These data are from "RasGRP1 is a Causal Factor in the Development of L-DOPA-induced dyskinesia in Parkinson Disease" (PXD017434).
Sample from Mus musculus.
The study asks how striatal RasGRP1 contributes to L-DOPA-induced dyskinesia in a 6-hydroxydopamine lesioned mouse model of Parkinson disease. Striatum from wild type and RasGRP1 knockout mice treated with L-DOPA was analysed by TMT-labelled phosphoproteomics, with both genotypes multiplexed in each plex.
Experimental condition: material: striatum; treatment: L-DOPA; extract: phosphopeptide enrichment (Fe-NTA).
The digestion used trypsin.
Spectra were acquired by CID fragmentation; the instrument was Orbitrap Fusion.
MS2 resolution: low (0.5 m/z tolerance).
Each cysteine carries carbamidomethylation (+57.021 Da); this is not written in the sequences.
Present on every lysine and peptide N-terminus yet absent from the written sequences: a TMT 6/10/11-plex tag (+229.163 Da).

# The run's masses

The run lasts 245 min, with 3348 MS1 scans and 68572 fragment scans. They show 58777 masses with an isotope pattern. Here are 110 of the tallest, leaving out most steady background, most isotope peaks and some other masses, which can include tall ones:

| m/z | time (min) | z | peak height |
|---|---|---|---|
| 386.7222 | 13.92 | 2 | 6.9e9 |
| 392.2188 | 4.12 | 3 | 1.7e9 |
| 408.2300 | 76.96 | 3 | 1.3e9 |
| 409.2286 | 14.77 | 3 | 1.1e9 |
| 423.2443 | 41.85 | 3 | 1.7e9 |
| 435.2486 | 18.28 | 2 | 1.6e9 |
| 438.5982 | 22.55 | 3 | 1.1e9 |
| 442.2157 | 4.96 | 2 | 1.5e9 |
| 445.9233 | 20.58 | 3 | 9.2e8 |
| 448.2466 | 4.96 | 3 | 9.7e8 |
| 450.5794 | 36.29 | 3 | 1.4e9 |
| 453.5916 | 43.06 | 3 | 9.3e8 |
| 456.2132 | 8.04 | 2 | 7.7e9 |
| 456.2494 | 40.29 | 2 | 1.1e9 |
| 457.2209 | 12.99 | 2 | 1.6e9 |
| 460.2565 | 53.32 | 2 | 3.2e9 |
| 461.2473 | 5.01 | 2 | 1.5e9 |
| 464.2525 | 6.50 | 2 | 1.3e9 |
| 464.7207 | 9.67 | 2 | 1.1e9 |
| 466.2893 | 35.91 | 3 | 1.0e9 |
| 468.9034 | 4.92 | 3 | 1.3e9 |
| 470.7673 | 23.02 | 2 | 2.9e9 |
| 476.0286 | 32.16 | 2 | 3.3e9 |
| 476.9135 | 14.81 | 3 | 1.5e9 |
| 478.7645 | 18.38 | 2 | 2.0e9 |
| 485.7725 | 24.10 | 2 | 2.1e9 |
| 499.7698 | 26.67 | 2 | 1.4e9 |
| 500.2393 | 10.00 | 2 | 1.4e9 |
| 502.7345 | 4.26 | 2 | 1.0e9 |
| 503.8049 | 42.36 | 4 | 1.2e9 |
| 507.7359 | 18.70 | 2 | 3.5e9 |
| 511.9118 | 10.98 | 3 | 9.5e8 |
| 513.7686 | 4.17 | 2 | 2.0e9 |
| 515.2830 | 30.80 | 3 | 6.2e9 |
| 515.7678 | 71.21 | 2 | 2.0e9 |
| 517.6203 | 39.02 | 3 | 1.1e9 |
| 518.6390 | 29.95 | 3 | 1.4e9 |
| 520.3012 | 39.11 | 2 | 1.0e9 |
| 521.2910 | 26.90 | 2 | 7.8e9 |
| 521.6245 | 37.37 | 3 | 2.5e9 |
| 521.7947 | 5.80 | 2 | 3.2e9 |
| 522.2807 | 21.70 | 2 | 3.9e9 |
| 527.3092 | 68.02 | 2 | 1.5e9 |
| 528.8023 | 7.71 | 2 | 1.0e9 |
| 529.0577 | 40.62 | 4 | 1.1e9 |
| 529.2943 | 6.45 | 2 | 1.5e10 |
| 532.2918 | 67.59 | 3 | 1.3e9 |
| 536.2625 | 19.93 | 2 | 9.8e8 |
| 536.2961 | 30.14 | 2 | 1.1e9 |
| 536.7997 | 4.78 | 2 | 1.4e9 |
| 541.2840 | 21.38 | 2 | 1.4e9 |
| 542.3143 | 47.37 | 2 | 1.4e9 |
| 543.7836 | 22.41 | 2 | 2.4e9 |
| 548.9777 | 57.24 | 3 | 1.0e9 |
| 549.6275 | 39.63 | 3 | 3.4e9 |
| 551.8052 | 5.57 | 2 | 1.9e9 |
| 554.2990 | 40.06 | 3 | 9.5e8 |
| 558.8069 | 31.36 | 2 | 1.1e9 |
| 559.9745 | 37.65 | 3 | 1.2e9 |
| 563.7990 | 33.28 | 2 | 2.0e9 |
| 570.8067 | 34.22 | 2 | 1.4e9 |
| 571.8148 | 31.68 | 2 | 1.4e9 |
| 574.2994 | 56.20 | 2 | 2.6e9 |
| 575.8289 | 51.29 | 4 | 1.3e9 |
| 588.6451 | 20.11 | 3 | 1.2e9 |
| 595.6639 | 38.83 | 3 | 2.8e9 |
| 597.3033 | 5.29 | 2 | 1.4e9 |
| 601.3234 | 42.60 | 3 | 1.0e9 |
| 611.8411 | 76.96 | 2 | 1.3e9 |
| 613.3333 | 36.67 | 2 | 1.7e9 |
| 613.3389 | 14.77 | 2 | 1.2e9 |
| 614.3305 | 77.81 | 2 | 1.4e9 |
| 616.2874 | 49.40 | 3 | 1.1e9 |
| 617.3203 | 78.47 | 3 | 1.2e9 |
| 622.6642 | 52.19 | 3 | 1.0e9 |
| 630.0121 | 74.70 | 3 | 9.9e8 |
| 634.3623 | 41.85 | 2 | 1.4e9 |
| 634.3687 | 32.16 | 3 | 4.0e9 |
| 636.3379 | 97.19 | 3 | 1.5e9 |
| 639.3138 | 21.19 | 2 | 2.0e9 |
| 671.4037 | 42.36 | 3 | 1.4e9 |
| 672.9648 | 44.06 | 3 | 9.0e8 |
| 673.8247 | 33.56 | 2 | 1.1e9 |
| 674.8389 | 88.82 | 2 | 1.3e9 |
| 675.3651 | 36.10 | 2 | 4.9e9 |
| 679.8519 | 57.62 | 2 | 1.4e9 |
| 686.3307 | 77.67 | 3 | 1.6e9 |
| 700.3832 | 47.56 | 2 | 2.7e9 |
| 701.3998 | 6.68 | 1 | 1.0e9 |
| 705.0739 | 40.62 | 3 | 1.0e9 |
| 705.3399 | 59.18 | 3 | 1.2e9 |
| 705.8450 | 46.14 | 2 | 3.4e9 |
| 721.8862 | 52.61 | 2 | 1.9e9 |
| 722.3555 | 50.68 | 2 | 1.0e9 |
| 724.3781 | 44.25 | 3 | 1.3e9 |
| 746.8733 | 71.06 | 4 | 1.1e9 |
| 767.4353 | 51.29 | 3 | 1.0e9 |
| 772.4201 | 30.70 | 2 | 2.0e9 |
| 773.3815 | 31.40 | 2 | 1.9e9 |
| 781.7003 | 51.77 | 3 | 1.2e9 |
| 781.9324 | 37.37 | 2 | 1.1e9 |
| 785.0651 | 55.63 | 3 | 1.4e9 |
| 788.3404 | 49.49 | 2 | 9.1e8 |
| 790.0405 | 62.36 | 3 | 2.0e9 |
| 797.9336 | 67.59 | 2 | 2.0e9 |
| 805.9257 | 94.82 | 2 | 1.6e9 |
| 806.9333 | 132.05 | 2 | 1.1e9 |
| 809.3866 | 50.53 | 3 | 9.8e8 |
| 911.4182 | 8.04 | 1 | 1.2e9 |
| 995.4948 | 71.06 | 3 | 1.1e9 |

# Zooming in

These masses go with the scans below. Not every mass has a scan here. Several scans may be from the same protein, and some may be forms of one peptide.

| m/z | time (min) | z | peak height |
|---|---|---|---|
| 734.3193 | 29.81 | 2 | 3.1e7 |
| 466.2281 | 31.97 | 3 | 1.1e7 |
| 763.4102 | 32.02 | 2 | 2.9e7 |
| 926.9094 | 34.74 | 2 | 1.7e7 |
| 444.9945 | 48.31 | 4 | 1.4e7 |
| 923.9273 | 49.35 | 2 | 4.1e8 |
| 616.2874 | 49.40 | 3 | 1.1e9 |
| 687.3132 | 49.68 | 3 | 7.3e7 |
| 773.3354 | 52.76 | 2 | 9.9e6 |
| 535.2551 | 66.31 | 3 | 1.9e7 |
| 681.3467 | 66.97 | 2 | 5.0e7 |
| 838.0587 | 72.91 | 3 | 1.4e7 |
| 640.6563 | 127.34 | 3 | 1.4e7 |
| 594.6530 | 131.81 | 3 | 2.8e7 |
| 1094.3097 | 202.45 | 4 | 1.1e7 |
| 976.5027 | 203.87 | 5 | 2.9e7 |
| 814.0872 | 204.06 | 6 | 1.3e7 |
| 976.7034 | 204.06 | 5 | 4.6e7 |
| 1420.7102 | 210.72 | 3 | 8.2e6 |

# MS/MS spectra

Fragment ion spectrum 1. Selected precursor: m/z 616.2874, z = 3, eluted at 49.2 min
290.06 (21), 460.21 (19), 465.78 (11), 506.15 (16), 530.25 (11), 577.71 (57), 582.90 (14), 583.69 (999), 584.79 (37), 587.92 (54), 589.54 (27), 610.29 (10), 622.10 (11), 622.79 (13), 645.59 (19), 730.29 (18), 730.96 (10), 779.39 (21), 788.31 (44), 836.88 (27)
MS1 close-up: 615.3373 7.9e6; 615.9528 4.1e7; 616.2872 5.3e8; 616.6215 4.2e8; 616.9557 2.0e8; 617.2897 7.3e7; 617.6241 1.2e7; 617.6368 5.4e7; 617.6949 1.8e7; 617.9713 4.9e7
Plausible peptides: {"DDLKEDS[+79.9663]SEDR": 0.90, "DDLKEDSS[+79.9663]EDR": 0.05}
The site of the modification is ambiguous.
Fragment ions under the best match:
* 290.06 = y(2)
* 583.69 = p-98(3+)
* 587.92 = b(6)(2+)
* 779.39 = b(9)(2+)
* 788.31 = y(6)
* 836.88 = b(10)(2+)

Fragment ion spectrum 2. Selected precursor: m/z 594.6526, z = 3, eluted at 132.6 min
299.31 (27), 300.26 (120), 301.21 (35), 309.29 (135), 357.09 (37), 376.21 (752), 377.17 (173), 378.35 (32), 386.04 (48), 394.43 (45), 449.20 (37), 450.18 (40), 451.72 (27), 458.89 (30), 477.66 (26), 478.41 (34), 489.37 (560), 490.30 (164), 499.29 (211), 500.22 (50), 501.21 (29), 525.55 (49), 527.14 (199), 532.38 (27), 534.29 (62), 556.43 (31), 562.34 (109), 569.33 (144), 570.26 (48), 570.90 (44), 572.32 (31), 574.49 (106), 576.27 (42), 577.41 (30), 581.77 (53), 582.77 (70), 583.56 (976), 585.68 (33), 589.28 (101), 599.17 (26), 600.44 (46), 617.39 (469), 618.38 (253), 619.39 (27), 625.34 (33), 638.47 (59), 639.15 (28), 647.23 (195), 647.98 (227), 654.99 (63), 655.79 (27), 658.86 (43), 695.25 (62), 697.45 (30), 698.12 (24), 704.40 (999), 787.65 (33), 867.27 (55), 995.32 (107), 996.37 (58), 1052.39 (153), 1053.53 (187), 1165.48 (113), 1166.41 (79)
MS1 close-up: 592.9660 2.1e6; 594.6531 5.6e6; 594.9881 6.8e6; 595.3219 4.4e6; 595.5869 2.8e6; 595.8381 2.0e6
Plausible peptides: not identified

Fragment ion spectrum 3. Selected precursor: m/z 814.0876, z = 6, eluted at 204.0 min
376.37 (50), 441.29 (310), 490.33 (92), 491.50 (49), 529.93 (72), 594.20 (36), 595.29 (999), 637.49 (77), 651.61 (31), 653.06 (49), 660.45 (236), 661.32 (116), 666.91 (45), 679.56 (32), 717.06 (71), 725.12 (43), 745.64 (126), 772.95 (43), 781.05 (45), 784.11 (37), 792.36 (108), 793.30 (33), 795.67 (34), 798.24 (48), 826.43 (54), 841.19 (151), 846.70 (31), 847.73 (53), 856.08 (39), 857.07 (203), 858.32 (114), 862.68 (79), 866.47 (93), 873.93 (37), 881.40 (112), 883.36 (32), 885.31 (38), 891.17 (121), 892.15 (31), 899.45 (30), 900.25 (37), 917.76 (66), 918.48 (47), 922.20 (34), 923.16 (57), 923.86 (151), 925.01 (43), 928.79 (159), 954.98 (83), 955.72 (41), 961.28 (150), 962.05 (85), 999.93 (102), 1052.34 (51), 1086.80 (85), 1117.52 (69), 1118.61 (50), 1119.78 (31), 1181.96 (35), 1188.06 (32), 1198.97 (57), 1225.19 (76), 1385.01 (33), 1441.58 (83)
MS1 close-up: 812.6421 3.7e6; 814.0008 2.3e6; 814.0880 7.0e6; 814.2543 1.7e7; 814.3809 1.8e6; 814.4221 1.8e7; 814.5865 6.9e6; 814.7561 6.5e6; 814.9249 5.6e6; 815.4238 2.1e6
Plausible peptides: {"SQQQKPEEEAVSSSQS[+79.9663]PTATEIPGPLGSGLMPPLPFFNK as its M+1 isotope": 0.45, "SQQQKPEEEAVSSS[+79.9663]QSPTATEIPGPLGSGLMPPLPFFNK as its M+1 isotope": 0.10, "SQQQKPEEEAVSS[+79.9663]SQSPTATEIPGPLGSGLMPPLPFFNK as its M+1 isotope": 0.10, "SQQQKPEEEAVSSSQSPTAT[+79.9663]EIPGPLGSGLMPPLPFFNK as its M+1 isotope": 0.05, "something unlisted": 0.30}
The site of the modification is ambiguous.
Fragment ions under the best match:
* 376.37 = y(1)
* 441.29 = y(5)(2+)
* 490.33 = y(2)
* 529.93 = b(5)(2+)
* 595.29 = y(8)(2+)
* 637.49 = y(3)
* 660.45 = y(9)(2+)
* 717.06 = y(10)(2+)
* 745.64 = y(11)(2+)
* 857.07 = b(11)(2+)
* 881.40 = y(5)
* 999.93 = y(17)(2+)
* 1441.58 = b(22)(2+)

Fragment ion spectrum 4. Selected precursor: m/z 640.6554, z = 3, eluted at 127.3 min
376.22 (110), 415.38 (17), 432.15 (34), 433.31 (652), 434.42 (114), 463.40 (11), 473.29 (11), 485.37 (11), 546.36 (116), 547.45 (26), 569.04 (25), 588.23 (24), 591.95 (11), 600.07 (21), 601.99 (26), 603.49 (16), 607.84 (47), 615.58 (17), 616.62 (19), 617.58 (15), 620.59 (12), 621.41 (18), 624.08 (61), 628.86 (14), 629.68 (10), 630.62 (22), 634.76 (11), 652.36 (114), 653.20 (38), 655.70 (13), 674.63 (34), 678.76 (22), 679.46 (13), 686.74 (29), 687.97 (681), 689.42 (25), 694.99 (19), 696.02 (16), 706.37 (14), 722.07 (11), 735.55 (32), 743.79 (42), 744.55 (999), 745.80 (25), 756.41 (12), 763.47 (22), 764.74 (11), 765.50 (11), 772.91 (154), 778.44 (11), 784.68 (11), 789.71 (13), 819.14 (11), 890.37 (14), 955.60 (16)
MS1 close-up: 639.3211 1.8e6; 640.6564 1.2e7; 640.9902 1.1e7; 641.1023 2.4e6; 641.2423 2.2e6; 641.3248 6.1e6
Plausible peptides: {"SS[+79.9663]SSTMLDGAGALGK": 0.25, "SSSS[+79.9663]TMLDGAGALGK": 0.20, "SSS[+79.9663]STMLDGAGALGK": 0.20, "SSSST[+79.9663]MLDGAGALGK": 0.20, "something unlisted": 0.15}
The site of the modification is ambiguous.
Fragment ions under the best match:
* 376.22 = y(1)
* 433.31 = y(2)
* 434.42 = y(2) 13C
* 546.36 = y(3)
* 547.45 = y(3) 13C
* 588.23 = b(9)(2+)
* 652.36 = b(11)(2+)
* 674.63 = y(5)
* 678.76 = b(12)-18(2+)
* 687.97 = b(12)(2+)
* 735.55 = b(13)-18(2+)
* 744.55 = b(13)(2+)
* 772.91 = b(14)(2+)

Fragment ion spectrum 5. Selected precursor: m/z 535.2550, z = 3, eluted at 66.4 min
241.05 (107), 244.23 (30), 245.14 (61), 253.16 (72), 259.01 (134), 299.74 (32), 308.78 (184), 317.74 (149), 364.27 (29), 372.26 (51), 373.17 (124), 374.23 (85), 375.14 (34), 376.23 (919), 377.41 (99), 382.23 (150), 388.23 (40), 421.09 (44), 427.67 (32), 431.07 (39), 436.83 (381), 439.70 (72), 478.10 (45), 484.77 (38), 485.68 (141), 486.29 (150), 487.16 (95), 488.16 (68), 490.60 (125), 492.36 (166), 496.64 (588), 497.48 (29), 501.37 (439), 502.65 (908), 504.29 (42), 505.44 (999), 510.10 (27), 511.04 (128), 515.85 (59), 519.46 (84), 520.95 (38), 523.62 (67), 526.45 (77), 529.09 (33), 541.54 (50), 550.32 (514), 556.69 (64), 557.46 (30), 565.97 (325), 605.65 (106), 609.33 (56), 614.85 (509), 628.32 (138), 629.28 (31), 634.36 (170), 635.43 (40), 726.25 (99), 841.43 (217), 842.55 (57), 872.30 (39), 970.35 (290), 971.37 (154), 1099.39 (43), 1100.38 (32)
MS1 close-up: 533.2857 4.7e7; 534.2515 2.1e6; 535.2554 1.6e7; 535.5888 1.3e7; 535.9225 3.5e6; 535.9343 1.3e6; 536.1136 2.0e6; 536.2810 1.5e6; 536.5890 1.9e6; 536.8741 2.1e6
Plausible peptides: {"S[+79.9663]ESLDEEEK": 0.70, "SES[+79.9663]LDEEEK": 0.30}
The site of the modification is ambiguous.
Fragment ions under the best match:
* 253.16 = y(2)(2+)
* 317.74 = y(3)(2+)
* 372.26 = b(5)-98(2+)
* 373.17 = y(4)-18(2+)
* 376.23 = y(1)
* 377.41 = y(1) 13C
* 382.23 = y(4)(2+)
* 421.09 = b(5)(2+)
* 436.83 = b(6)-98(2+)
* 439.70 = y(5)(2+)
* 485.68 = b(6)(2+)
* 496.64 = y(6)(2+)
* 501.37 = b(7)-98(2+)
* 502.65 = p-98(3+)
* 505.44 = y(2)
* 550.32 = b(7)(2+)
* 565.97 = b(8)-98(2+)
* 605.65 = b(8)-18(2+)
* 614.85 = b(8)(2+)
* 628.32 = b(4)-98
* 629.28 = b(4)-98 13C
* 634.36 = y(3)
* 635.43 = y(3) 13C
* 726.25 = b(4)
* 841.43 = b(5)
* 842.55 = b(5) 13C
* 970.35 = b(6)
* 971.37 = b(6) 13C
* 1099.39 = b(7)
* 1100.38 = b(7) 13C

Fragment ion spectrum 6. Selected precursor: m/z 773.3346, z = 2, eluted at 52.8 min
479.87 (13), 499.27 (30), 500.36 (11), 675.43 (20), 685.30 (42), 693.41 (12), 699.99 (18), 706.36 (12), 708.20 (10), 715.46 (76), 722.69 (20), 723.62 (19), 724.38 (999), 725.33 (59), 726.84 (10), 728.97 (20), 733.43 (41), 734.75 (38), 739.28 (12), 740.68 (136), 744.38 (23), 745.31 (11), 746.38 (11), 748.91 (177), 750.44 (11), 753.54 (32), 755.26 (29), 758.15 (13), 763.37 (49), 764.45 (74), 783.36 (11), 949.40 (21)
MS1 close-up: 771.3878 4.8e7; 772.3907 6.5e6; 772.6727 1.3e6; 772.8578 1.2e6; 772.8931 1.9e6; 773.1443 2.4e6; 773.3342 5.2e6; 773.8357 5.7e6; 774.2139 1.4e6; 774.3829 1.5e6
Plausible peptides: {"AES[+79.9663]ADSLGSEDR": 0.60, "something unlisted": 0.40}
Fragment ions:
* 499.27 = b(3)-98
* 500.36 = b(3)-98 13C
* 685.30 = b(5)-98
* 724.38 = p-98(2+)
* 755.26 = a(5)
* 763.37 = y(7)
* 764.45 = p-18(2+)
* 949.40 = y(9)

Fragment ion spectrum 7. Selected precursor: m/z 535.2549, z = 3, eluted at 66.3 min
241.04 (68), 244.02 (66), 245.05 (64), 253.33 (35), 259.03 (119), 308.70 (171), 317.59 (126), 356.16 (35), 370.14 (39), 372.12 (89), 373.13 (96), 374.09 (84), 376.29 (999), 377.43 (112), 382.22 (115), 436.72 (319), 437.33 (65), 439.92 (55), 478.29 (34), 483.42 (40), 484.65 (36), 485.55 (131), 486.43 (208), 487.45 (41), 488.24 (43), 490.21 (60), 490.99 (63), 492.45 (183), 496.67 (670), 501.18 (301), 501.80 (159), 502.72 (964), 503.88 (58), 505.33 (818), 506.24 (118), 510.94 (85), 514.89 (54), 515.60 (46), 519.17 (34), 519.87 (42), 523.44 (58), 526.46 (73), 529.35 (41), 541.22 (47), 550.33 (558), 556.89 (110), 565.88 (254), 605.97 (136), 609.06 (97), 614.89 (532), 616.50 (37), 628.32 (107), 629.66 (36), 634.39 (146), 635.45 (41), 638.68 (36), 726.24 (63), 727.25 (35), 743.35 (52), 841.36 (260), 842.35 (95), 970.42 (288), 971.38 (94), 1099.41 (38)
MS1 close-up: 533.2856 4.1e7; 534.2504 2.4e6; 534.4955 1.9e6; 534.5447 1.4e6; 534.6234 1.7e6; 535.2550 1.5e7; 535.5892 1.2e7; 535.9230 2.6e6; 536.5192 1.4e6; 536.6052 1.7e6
Plausible peptides: {"S[+79.9663]ESLDEEEK": 0.70, "SES[+79.9663]LDEEEK": 0.25}
The site of the modification is ambiguous.
Fragment ions under the best match:
* 253.33 = y(2)(2+)
* 372.12 = b(5)-98(2+)
* 376.29 = y(1)
* 377.43 = y(1) 13C
* 382.22 = y(4)(2+)
* 436.72 = b(6)-98(2+)
* 439.92 = y(5)(2+)
* 485.55 = b(6)(2+)
* 496.67 = y(6)(2+)
* 501.18 = b(7)-98(2+)
* 502.72 = p-98(3+)
* 505.33 = y(2)
* 506.24 = y(2) 13C
* 541.22 = b(7)-18(2+)
* 550.33 = b(7)(2+)
* 565.88 = b(8)-98(2+)
* 605.97 = b(8)-18(2+)
* 614.89 = b(8)(2+)
* 628.32 = b(4)-98
* 634.39 = y(3)
* 635.45 = y(3) 13C
* 726.24 = b(4)
* 727.25 = b(4) 13C
* 743.35 = b(5)-98
* 841.36 = b(5)
* 842.35 = b(5) 13C
* 970.42 = b(6)
* 971.38 = b(6) 13C
* 1099.41 = b(7)

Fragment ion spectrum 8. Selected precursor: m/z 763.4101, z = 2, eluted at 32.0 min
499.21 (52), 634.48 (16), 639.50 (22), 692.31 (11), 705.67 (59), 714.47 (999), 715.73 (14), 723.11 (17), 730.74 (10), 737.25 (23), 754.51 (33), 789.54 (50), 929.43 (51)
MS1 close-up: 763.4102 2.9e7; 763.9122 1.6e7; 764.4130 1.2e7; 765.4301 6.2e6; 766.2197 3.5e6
Plausible peptides: {"SKDAS[+79.9663]PINR": 0.65, "something unlisted": 0.35}
Fragment ions:
* 499.21 = y(4)
* 639.50 = y(6)-98
* 714.47 = p-98(2+)
* 737.25 = y(6)
* 789.54 = b(3)
* 929.43 = b(5)-98

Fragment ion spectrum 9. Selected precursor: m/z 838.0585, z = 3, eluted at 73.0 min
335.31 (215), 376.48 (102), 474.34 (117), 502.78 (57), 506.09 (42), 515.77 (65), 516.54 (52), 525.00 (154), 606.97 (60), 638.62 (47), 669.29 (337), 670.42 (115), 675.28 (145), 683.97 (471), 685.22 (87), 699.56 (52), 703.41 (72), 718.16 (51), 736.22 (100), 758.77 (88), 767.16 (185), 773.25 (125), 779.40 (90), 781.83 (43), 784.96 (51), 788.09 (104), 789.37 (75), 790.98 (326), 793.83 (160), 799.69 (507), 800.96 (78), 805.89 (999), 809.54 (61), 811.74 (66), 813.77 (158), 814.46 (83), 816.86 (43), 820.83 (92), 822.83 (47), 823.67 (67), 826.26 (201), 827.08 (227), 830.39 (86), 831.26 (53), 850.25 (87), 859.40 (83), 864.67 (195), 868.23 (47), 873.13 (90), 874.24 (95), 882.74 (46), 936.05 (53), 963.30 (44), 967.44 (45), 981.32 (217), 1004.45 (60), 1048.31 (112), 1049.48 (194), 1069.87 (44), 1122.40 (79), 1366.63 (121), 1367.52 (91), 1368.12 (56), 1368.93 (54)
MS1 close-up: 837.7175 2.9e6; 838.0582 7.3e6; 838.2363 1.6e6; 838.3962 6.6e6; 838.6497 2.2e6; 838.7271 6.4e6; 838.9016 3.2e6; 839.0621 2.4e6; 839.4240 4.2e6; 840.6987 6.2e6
Plausible peptides: {"SRLT[+79.9663]PTT[+79.9663]PESSSTGTEDK": 0.30, "SRLT[+79.9663]PT[+79.9663]TPESSSTGTEDK": 0.20, "S[+79.9663]RLTPTT[+79.9663]PESSSTGTEDK": 0.10, "something unlisted": 0.40}
The site of the modification is ambiguous.
Fragment ions under the best match:
* 335.31 = b(4)-98(2+)
* 376.48 = y(1)
* 474.34 = y(2)-17 or b(6)-18(2+)
* 525.00 = b(7)-98(2+)
* 669.29 = b(4)-98
* 670.42 = b(4)-98 13C
* 683.97 = y(11)(2+)
* 703.41 = y(4)-18
* 805.89 = p-98(3+)
* 864.67 = b(5) or y(14)-18(2+)
* 868.23 = b(13)(2+)
* 1049.48 = y(17)-98(2+)
* 1366.63 = y(11)
* 1367.52 = y(11) 13C

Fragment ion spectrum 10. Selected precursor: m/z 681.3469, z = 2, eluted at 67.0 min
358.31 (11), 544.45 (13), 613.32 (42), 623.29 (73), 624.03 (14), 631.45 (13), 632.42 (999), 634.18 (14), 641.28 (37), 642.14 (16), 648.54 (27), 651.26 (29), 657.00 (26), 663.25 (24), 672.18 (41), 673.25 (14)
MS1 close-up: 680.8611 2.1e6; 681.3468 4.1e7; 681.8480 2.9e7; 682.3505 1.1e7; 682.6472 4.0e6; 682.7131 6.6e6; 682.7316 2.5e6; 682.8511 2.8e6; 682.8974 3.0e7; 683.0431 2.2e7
Plausible peptides: {"QWS[+79.9663]TSSK": 0.65, "QWSTS[+79.9663]SK": 0.10, "QWST[+79.9663]SSK": 0.10, "QWSTSS[+79.9663]K": 0.05}
The site of the modification is ambiguous.
Fragment ions under the best match:
* 613.32 = b(3)-98
* 632.42 = p-98(2+)
* 651.26 = y(4)

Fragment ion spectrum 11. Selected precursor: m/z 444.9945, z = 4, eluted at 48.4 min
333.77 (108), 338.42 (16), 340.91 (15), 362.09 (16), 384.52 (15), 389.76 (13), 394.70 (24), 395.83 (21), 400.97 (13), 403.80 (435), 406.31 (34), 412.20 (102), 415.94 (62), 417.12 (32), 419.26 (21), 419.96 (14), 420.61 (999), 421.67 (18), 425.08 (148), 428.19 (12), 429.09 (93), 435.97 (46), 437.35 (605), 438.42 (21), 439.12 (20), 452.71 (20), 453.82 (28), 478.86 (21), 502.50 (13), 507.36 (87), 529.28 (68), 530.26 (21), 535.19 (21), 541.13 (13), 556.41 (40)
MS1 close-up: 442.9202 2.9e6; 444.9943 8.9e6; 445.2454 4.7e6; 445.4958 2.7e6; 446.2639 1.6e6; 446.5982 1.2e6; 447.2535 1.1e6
Plausible peptides: {"VAEHGT[+79.9663]PKPFR": 0.70, "something unlisted": 0.30}
Fragment ions:
* 333.77 = b(4)(2+)
* 403.80 = b(6)-98(2+)
* 419.26 = y(3)
* 420.61 = p-98(4+)
* 437.35 = y(5)(2+)
* 507.36 = y(7)-98(2+)
* 529.28 = b(3)
* 530.26 = b(3) 13C
* 556.41 = y(7)(2+)

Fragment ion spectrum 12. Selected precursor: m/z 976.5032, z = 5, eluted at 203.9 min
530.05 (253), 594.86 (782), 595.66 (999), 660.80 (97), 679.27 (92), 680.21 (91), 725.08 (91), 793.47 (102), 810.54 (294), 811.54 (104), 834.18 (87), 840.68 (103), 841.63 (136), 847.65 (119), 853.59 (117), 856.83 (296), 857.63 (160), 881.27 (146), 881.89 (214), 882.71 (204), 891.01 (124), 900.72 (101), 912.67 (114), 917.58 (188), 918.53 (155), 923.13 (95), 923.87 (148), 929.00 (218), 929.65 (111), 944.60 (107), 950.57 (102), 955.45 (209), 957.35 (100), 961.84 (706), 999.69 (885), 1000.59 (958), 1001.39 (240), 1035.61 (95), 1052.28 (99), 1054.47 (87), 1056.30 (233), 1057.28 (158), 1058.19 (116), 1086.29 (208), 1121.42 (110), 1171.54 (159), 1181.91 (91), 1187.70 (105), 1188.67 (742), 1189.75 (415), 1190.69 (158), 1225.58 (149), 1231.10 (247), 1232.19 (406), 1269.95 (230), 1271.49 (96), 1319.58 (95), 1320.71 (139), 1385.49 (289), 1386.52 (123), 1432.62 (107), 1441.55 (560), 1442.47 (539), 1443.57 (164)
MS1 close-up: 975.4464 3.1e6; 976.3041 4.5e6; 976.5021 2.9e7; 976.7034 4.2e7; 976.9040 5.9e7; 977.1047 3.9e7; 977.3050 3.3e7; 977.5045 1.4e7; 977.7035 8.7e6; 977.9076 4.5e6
Plausible peptides: {"SQQQKPEEEAVSSSQS[+79.9663]PTATEIPGPLGSGLMPPLPFFNK": 0.45, "SQQQKPEEEAVSSS[+79.9663]QSPTATEIPGPLGSGLMPPLPFFNK": 0.10, "SQQQKPEEEAVSS[+79.9663]SQSPTATEIPGPLGSGLMPPLPFFNK": 0.10, "SQQQKPEEEAVS[+79.9663]SSQSPTATEIPGPLGSGLMPPLPFFNK": 0.10, "something unlisted": 0.25}
The site of the modification is ambiguous.
Fragment ions under the best match:
* 530.05 = b(5)(2+)
* 594.86 = y(8)(2+)
* 900.72 = b(12)(2+)
* 957.35 = p-98(5+)
* 999.69 = y(17)(2+)
* 1056.30 = y(18)(2+)
* 1086.29 = b(16)-98(2+)
* 1171.54 = y(20)(2+) or y(8)-17
* 1188.67 = y(8)
* 1189.75 = y(8) 13C
* 1269.95 = b(19)(2+)
* 1271.49 = b(20)-98(2+)
* 1319.58 = y(9)
* 1441.55 = b(22)(2+)

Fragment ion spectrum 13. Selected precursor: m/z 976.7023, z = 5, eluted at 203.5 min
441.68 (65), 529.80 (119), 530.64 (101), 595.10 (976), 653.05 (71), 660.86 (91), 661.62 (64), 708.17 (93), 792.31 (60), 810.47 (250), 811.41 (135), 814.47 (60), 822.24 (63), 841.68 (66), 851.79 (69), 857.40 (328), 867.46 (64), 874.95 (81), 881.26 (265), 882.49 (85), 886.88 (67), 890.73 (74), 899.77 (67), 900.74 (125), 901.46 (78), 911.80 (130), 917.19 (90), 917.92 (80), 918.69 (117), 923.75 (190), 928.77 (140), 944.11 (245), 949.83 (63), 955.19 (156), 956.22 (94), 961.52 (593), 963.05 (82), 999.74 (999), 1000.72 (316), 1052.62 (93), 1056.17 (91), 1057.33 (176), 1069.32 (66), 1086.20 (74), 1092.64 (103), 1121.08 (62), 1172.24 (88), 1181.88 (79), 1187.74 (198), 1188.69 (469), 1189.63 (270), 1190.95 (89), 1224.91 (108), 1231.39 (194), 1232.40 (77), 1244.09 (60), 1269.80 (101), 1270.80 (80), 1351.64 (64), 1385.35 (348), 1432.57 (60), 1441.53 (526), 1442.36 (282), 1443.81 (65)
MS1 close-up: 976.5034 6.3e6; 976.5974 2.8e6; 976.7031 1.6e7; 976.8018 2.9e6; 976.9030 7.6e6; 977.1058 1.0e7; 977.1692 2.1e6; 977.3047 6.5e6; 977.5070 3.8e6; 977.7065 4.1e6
Plausible peptides: {"SQQQKPEEEAVSSSQS[+79.9663]PTATEIPGPLGSGLMPPLPFFNK as its M+1 isotope": 0.45, "SQQQKPEEEAVSSS[+79.9663]QSPTATEIPGPLGSGLMPPLPFFNK as its M+1 isotope": 0.10, "something unlisted": 0.45}
The site of the modification is ambiguous.
Fragment ions under the best match:
* 529.80 = b(5)(2+)
* 595.10 = y(8)(2+)
* 857.40 = b(11)(2+)
* 881.26 = y(5)
* 900.74 = b(12)(2+)
* 944.11 = b(13)(2+)
* 999.74 = y(17)(2+)
* 1056.17 = y(18)(2+)
* 1086.20 = b(16)-98(2+)
* 1188.69 = y(8)
* 1189.63 = y(8) 13C
* 1269.80 = b(19)(2+)
* 1441.53 = b(22)(2+)

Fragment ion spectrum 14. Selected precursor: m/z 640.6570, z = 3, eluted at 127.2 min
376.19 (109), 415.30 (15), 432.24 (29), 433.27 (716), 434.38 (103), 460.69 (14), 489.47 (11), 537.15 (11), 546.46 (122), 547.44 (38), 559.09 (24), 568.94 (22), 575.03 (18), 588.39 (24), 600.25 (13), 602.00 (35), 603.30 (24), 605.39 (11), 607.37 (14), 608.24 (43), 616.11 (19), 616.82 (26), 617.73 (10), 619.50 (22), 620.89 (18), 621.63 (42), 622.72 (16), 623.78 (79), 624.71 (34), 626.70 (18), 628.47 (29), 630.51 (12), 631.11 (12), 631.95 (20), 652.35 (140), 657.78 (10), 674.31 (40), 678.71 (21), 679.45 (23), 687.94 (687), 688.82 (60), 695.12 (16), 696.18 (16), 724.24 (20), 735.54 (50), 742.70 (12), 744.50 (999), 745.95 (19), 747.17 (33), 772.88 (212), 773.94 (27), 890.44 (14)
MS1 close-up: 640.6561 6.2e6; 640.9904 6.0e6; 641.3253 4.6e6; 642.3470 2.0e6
Plausible peptides: {"SSSS[+79.9663]TMLDGAGALGK": 0.25, "SS[+79.9663]SSTMLDGAGALGK": 0.20, "SSSST[+79.9663]MLDGAGALGK": 0.20, "SSS[+79.9663]STMLDGAGALGK": 0.20, "something unlisted": 0.15}
The site of the modification is ambiguous.
Fragment ions under the best match:
* 376.19 = y(1)
* 433.27 = y(2)
* 434.38 = y(2) 13C
* 546.46 = y(3)
* 547.44 = y(3) 13C
* 588.39 = b(9)(2+)
* 603.30 = b(11)-98(2+)
* 652.35 = b(11)(2+)
* 674.31 = y(5)
* 687.94 = b(12)(2+)
* 744.50 = b(13)(2+)
* 772.88 = b(14)(2+)

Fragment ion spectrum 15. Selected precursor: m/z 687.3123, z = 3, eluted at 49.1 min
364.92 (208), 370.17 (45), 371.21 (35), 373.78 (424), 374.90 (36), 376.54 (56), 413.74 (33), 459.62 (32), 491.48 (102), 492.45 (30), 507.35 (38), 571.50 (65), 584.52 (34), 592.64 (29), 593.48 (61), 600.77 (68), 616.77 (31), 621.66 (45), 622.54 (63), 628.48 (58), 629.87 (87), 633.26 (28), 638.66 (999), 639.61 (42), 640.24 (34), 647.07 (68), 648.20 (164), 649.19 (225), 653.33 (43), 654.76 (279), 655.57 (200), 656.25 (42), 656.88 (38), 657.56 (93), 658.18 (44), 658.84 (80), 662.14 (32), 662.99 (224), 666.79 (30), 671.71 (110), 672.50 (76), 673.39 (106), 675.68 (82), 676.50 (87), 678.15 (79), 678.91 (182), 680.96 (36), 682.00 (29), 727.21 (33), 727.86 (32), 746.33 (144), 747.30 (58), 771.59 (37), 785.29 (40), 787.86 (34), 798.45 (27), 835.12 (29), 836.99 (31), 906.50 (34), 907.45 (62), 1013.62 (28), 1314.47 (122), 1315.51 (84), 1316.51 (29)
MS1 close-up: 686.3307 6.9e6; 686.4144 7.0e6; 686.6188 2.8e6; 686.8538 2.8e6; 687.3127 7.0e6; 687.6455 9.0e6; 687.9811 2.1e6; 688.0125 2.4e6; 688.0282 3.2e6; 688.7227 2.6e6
Plausible peptides: {"SSS[+79.9663]AENQEGDPGTDK": 0.40, "SS[+79.9663]SAENQEGDPGTDK": 0.40, "S[+79.9663]SSAENQEGDPGTDK": 0.15}
The site of the modification is ambiguous.
Fragment ions under the best match:
* 373.78 = y(5)(2+)
* 459.62 = y(7)(2+)
* 491.48 = y(2)
* 492.45 = y(2) 13C
* 507.35 = b(7)(2+)
* 649.19 = y(4) or b(10)-18(2+)
* 654.76 = p-98(3+)
* 657.56 = b(11)-98(2+) or b(10)(2+)
* 673.39 = b(5)-98
* 746.33 = y(5)
* 747.30 = y(5) 13C
* 785.29 = b(13)(2+)
* 1314.47 = b(10)
* 1315.51 = b(10) 13C

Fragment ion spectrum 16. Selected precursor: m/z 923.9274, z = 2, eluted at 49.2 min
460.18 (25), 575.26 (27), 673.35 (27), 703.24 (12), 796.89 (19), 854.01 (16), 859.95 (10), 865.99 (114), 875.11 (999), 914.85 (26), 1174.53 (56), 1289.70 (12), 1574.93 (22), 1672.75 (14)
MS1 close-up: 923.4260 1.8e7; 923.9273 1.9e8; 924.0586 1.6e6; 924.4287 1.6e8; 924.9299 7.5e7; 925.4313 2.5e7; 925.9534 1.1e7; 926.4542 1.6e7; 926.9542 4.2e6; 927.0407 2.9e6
Plausible peptides: {"DDLKEDSS[+79.9663]EDR": 0.45, "DDLKEDS[+79.9663]SEDR": 0.40}
The site of the modification is ambiguous.
Fragment ions under the best match:
* 460.18 = b(2)
* 575.26 = y(5)-98
* 673.35 = y(5)
* 875.11 = p-98(2+)
* 914.85 = p-18(2+)
* 1174.53 = b(6)
* 1289.70 = y(9)-98
* 1574.93 = b(10)-98
* 1672.75 = b(10)

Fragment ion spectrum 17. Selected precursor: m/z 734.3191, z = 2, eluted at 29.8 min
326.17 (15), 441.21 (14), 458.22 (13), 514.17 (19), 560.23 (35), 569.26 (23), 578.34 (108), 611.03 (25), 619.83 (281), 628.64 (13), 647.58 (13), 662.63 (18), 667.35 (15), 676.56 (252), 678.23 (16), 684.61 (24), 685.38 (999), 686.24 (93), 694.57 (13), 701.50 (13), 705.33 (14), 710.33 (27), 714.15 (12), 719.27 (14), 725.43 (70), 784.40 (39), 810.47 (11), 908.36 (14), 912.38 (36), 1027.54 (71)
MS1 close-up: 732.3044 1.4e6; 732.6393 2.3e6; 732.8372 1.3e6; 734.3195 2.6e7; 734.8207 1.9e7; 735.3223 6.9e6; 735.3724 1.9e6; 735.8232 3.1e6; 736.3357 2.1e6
Plausible peptides: {"SGGESHQDQT[+79.9663]L": 0.99}
Fragment ions:
* 458.22 = y(4)-98
* 560.23 = b(4)
* 578.34 = b(9)(2+)
* 619.83 = b(10)-98(2+)
* 685.38 = p-98(2+)
* 725.43 = p-18(2+)
* 784.40 = b(6)
* 810.47 = y(7)-98
* 912.38 = b(7)
* 1027.54 = b(8)

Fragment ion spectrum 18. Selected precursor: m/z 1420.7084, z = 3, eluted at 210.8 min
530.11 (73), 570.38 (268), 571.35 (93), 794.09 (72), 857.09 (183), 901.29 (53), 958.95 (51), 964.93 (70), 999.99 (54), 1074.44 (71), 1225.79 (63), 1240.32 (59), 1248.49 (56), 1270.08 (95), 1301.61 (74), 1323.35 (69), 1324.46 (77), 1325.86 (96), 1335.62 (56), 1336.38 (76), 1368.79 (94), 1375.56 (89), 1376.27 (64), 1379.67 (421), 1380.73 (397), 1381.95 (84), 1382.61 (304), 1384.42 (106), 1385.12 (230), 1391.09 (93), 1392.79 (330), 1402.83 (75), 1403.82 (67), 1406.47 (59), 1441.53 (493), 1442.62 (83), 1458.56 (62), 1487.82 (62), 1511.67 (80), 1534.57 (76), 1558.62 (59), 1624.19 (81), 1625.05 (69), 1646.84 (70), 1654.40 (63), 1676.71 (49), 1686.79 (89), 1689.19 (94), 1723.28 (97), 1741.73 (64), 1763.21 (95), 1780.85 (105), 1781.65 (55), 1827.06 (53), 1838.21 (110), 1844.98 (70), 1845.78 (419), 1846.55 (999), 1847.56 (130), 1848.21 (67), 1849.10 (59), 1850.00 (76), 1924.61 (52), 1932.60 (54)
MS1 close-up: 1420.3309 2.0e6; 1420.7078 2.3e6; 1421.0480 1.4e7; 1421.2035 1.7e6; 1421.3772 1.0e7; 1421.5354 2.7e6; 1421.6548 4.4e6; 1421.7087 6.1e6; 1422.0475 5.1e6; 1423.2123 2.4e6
Plausible peptides: {"SQQQKPEEEAVSSSQS[+79.9663]PTATEIPGPLGSGLMPPLPF": 0.50, "SQQQKPEEEAVSSS[+79.9663]QSPTATEIPGPLGSGLMPPLPF": 0.10, "SQQQKPEEEAVSS[+79.9663]SQSPTATEIPGPLGSGLMPPLPF": 0.10, "SQQQKPEEEAVS[+79.9663]SSQSPTATEIPGPLGSGLMPPLPF": 0.05, "something unlisted": 0.25}
The site of the modification is ambiguous.
Fragment ions under the best match:
* 530.11 = b(5)(2+)
* 570.38 = y(5)
* 571.35 = y(5) 13C
* 857.09 = b(11)(2+)
* 1225.79 = y(12)
* 1270.08 = b(19)(2+)
* 1335.62 = b(21)-98(2+)
* 1379.67 = y(14)
* 1380.73 = y(14) 13C
* 1385.12 = b(21)(2+)
* 1441.53 = b(22)(2+)
* 1686.79 = b(28)-18(2+) or b(28)-17(2+)
* 1780.85 = y(32)(2+) or b(30)(2+)
* 1845.78 = b(32)-98(2+) or b(31)(2+)

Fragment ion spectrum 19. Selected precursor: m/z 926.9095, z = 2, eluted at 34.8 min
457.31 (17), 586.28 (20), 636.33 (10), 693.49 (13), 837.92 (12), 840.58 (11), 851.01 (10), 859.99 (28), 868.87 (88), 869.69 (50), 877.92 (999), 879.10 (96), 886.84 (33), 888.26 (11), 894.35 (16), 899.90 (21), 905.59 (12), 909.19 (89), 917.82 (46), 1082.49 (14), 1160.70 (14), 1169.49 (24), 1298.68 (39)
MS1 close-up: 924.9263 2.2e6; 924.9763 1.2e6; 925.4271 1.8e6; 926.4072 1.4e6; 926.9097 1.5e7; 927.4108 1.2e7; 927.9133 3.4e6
Plausible peptides: {"TGS[+79.9663]ESSSSAGSSGSLSR": 0.65, "T[+79.9663]GSESSSSAGSSGSLSR": 0.25}
The site of the modification is ambiguous.
Fragment ions under the best match:
* 457.31 = b(3)-98
* 586.28 = b(4)-98
* 693.49 = y(7)
* 877.92 = p-98(2+)
* 917.82 = p-18(2+)
* 1169.49 = y(13)
* 1298.68 = y(14)

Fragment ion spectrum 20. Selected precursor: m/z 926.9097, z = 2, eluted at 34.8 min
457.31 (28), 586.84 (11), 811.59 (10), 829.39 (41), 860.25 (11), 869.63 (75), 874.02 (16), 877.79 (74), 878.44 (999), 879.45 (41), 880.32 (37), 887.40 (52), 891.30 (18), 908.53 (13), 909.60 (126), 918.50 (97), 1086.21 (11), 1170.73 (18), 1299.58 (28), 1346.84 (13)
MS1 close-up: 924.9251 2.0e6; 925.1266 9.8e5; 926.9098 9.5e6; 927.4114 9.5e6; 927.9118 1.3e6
Plausible peptides: {"TGS[+79.9663]ESSSSAGSSGSLSR": 0.25, "TGSES[+79.9663]SSSAGSSGSLSR": 0.10, "T[+79.9663]GSESSSSAGSSGSLSR": 0.10, "TGSESS[+79.9663]SSAGSSGSLSR": 0.05, "something unlisted": 0.50}
The site of the modification is ambiguous.
Fragment ions under the best match:
* 457.31 = b(3)-98

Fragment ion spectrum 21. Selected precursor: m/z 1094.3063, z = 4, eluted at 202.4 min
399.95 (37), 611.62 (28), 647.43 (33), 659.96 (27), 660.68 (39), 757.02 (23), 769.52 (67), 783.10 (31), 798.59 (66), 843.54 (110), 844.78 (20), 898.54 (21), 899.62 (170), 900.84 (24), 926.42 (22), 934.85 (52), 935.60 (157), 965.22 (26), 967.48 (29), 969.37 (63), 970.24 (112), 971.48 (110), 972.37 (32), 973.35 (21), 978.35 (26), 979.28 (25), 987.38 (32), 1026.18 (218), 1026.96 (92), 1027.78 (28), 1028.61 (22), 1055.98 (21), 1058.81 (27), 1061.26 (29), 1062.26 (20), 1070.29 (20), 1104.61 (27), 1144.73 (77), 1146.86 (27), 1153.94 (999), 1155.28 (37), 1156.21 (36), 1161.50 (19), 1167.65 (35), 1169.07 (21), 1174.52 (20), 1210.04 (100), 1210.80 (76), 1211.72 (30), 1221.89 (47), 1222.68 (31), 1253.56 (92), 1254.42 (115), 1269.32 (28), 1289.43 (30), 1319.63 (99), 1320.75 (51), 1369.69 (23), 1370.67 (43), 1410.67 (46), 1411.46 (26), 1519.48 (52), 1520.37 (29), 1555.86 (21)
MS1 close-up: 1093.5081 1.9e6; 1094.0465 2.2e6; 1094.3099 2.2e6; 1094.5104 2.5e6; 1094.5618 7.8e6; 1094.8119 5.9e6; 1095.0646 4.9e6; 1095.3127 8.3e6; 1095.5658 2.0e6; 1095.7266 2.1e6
Plausible peptides: {"QCEPVQPVTTWEIASLPSTAVTSETLPGSLS[+79.9663]PPVEK": 0.85, "QCEPVQPVTTWEIASLPSTAVTSETLPGS[+79.9663]LSPPVEK": 0.10}
The site of the modification is ambiguous.
Fragment ions under the best match:
* 647.43 = b(3)
* 783.10 = y(13)-98(2+)
* 798.59 = y(5)
* 843.54 = b(5)
* 899.62 = b(13)(2+)
* 1104.61 = y(20)-98(2+)
* 1153.94 = y(20)(2+)
* 1161.50 = y(21)-98(2+)
* 1167.65 = b(8)
* 1210.04 = y(21)(2+)
* 1253.56 = y(22)(2+) or b(21)-18(2+)
* 1289.43 = y(23)(2+)
* 1319.63 = y(10)
* 1320.75 = y(10) 13C
* 1369.69 = b(10)
* 1555.86 = b(11)

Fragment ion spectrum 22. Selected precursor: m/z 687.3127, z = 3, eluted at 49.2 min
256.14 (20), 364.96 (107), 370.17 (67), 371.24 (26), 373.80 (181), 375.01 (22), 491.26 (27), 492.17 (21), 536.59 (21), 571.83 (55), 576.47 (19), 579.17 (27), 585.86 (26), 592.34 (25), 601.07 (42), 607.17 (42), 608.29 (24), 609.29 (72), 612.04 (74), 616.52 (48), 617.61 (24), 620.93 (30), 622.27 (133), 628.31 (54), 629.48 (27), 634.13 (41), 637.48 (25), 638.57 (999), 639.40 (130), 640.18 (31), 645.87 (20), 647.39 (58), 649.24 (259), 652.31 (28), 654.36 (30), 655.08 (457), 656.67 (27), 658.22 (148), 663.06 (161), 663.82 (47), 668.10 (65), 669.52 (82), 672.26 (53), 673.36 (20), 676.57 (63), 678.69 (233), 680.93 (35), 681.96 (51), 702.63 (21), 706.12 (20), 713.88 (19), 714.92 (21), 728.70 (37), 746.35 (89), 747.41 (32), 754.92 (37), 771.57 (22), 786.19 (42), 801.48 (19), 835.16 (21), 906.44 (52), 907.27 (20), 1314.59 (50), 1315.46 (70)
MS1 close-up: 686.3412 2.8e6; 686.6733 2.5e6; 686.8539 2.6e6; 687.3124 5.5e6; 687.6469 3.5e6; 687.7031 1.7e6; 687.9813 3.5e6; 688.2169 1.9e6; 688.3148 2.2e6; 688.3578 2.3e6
Plausible peptides: {"SSS[+79.9663]AENQEGDPGTDK": 0.40, "SS[+79.9663]SAENQEGDPGTDK": 0.35, "S[+79.9663]SSAENQEGDPGTDK": 0.15}
The site of the modification is ambiguous.
Fragment ions under the best match:
* 373.80 = y(5)(2+)
* 491.26 = y(2)
* 571.83 = b(8)(2+)
* 592.34 = y(3)
* 649.24 = y(4)
* 655.08 = p-98(3+)
* 658.22 = b(10)(2+)
* 746.35 = y(5)
* 747.41 = y(5) 13C
* 1314.59 = b(10)

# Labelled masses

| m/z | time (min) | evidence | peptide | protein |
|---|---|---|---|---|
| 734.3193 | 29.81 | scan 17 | SGGESHQDQT[+79.9663]L | a variant or close relative of Arpp21 |
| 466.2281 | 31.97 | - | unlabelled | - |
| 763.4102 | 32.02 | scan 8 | SKDAS[+79.9663]PINR (uncertain) | Prp4k, if the peptide is right |
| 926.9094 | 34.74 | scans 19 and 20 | TGS[+79.9663]ESSSSAGSSGSLSR (site uncertain) | Arpp21 |
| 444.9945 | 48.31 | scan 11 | VAEHGT[+79.9663]PKPFR (uncertain) | Arhgef12, if the peptide is right |
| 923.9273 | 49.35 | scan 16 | DDLKEDSS[+79.9663]EDR (site uncertain) | Bcan |
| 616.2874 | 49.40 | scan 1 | DDLKEDS[+79.9663]SEDR (site uncertain) | Bcan |
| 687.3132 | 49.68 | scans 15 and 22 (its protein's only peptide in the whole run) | SSS[+79.9663]AENQEGDPGTDK (site uncertain) | Nsd2 (rests on one peptide) |
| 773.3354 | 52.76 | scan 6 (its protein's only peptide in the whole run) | AES[+79.9663]ADSLGSEDR (uncertain) | Anln, if the peptide is right (rests on one peptide) |
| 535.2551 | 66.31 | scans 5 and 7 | S[+79.9663]ESLDEEEK (site uncertain) | Arpp21 |
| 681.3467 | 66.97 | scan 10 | QWS[+79.9663]TSSK (site uncertain) | Pitpnm2 |
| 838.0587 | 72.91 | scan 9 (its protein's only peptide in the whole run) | SRLT[+79.9663]PTT[+79.9663]PESSSTGTEDK (only a guess) | Sqstm1, if the peptide is right (rests on one peptide) |
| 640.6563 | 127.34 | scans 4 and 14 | SSSS[+79.9663]TMLDGAGALGK (site uncertain) | Pitpnm2 |
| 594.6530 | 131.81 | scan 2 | unlabelled | - |
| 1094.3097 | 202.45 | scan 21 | QCEPVQPVTTWEIASLPSTAVTSETLPGSLS[+79.9663]PPVEK (site uncertain) | Dlg1 |
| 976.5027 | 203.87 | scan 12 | SQQQKPEEEAVSSSQS[+79.9663]PTATEIPGPLGSGLMPPLPFFNK (only a guess) | Rtn1, if the peptide is right |
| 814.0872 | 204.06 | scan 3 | SQQQKPEEEAVSSSQS[+79.9663]PTATEIPGPLGSGLMPPLPFFNK as its M+1 isotope (only a guess) | Rtn1, if the peptide is right |
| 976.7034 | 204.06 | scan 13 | SQQQKPEEEAVSSSQS[+79.9663]PTATEIPGPLGSGLMPPLPFFNK as its M+1 isotope (only a guess) | Rtn1, if the peptide is right |
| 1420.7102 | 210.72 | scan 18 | SQQQKPEEEAVSSSQS[+79.9663]PTATEIPGPLGSGLMPPLPF (uncertain) | Rtn1, if the peptide is right |

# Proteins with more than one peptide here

- Scans 4, 10 and 14: 2 peptides of Membrane-associated phosphatidylinositol transfer protein 2 (Pitpnm2, Q6ZPQ6). These scans cover residues 300-306 and 686-700 of its 1335 residues.
- Scans 5, 7, 17 and 19: 3 peptides of cAMP-regulated phosphoprotein 21 (Arpp21, Q9DCB4) or of its close relatives. Scan 20 may belong here too.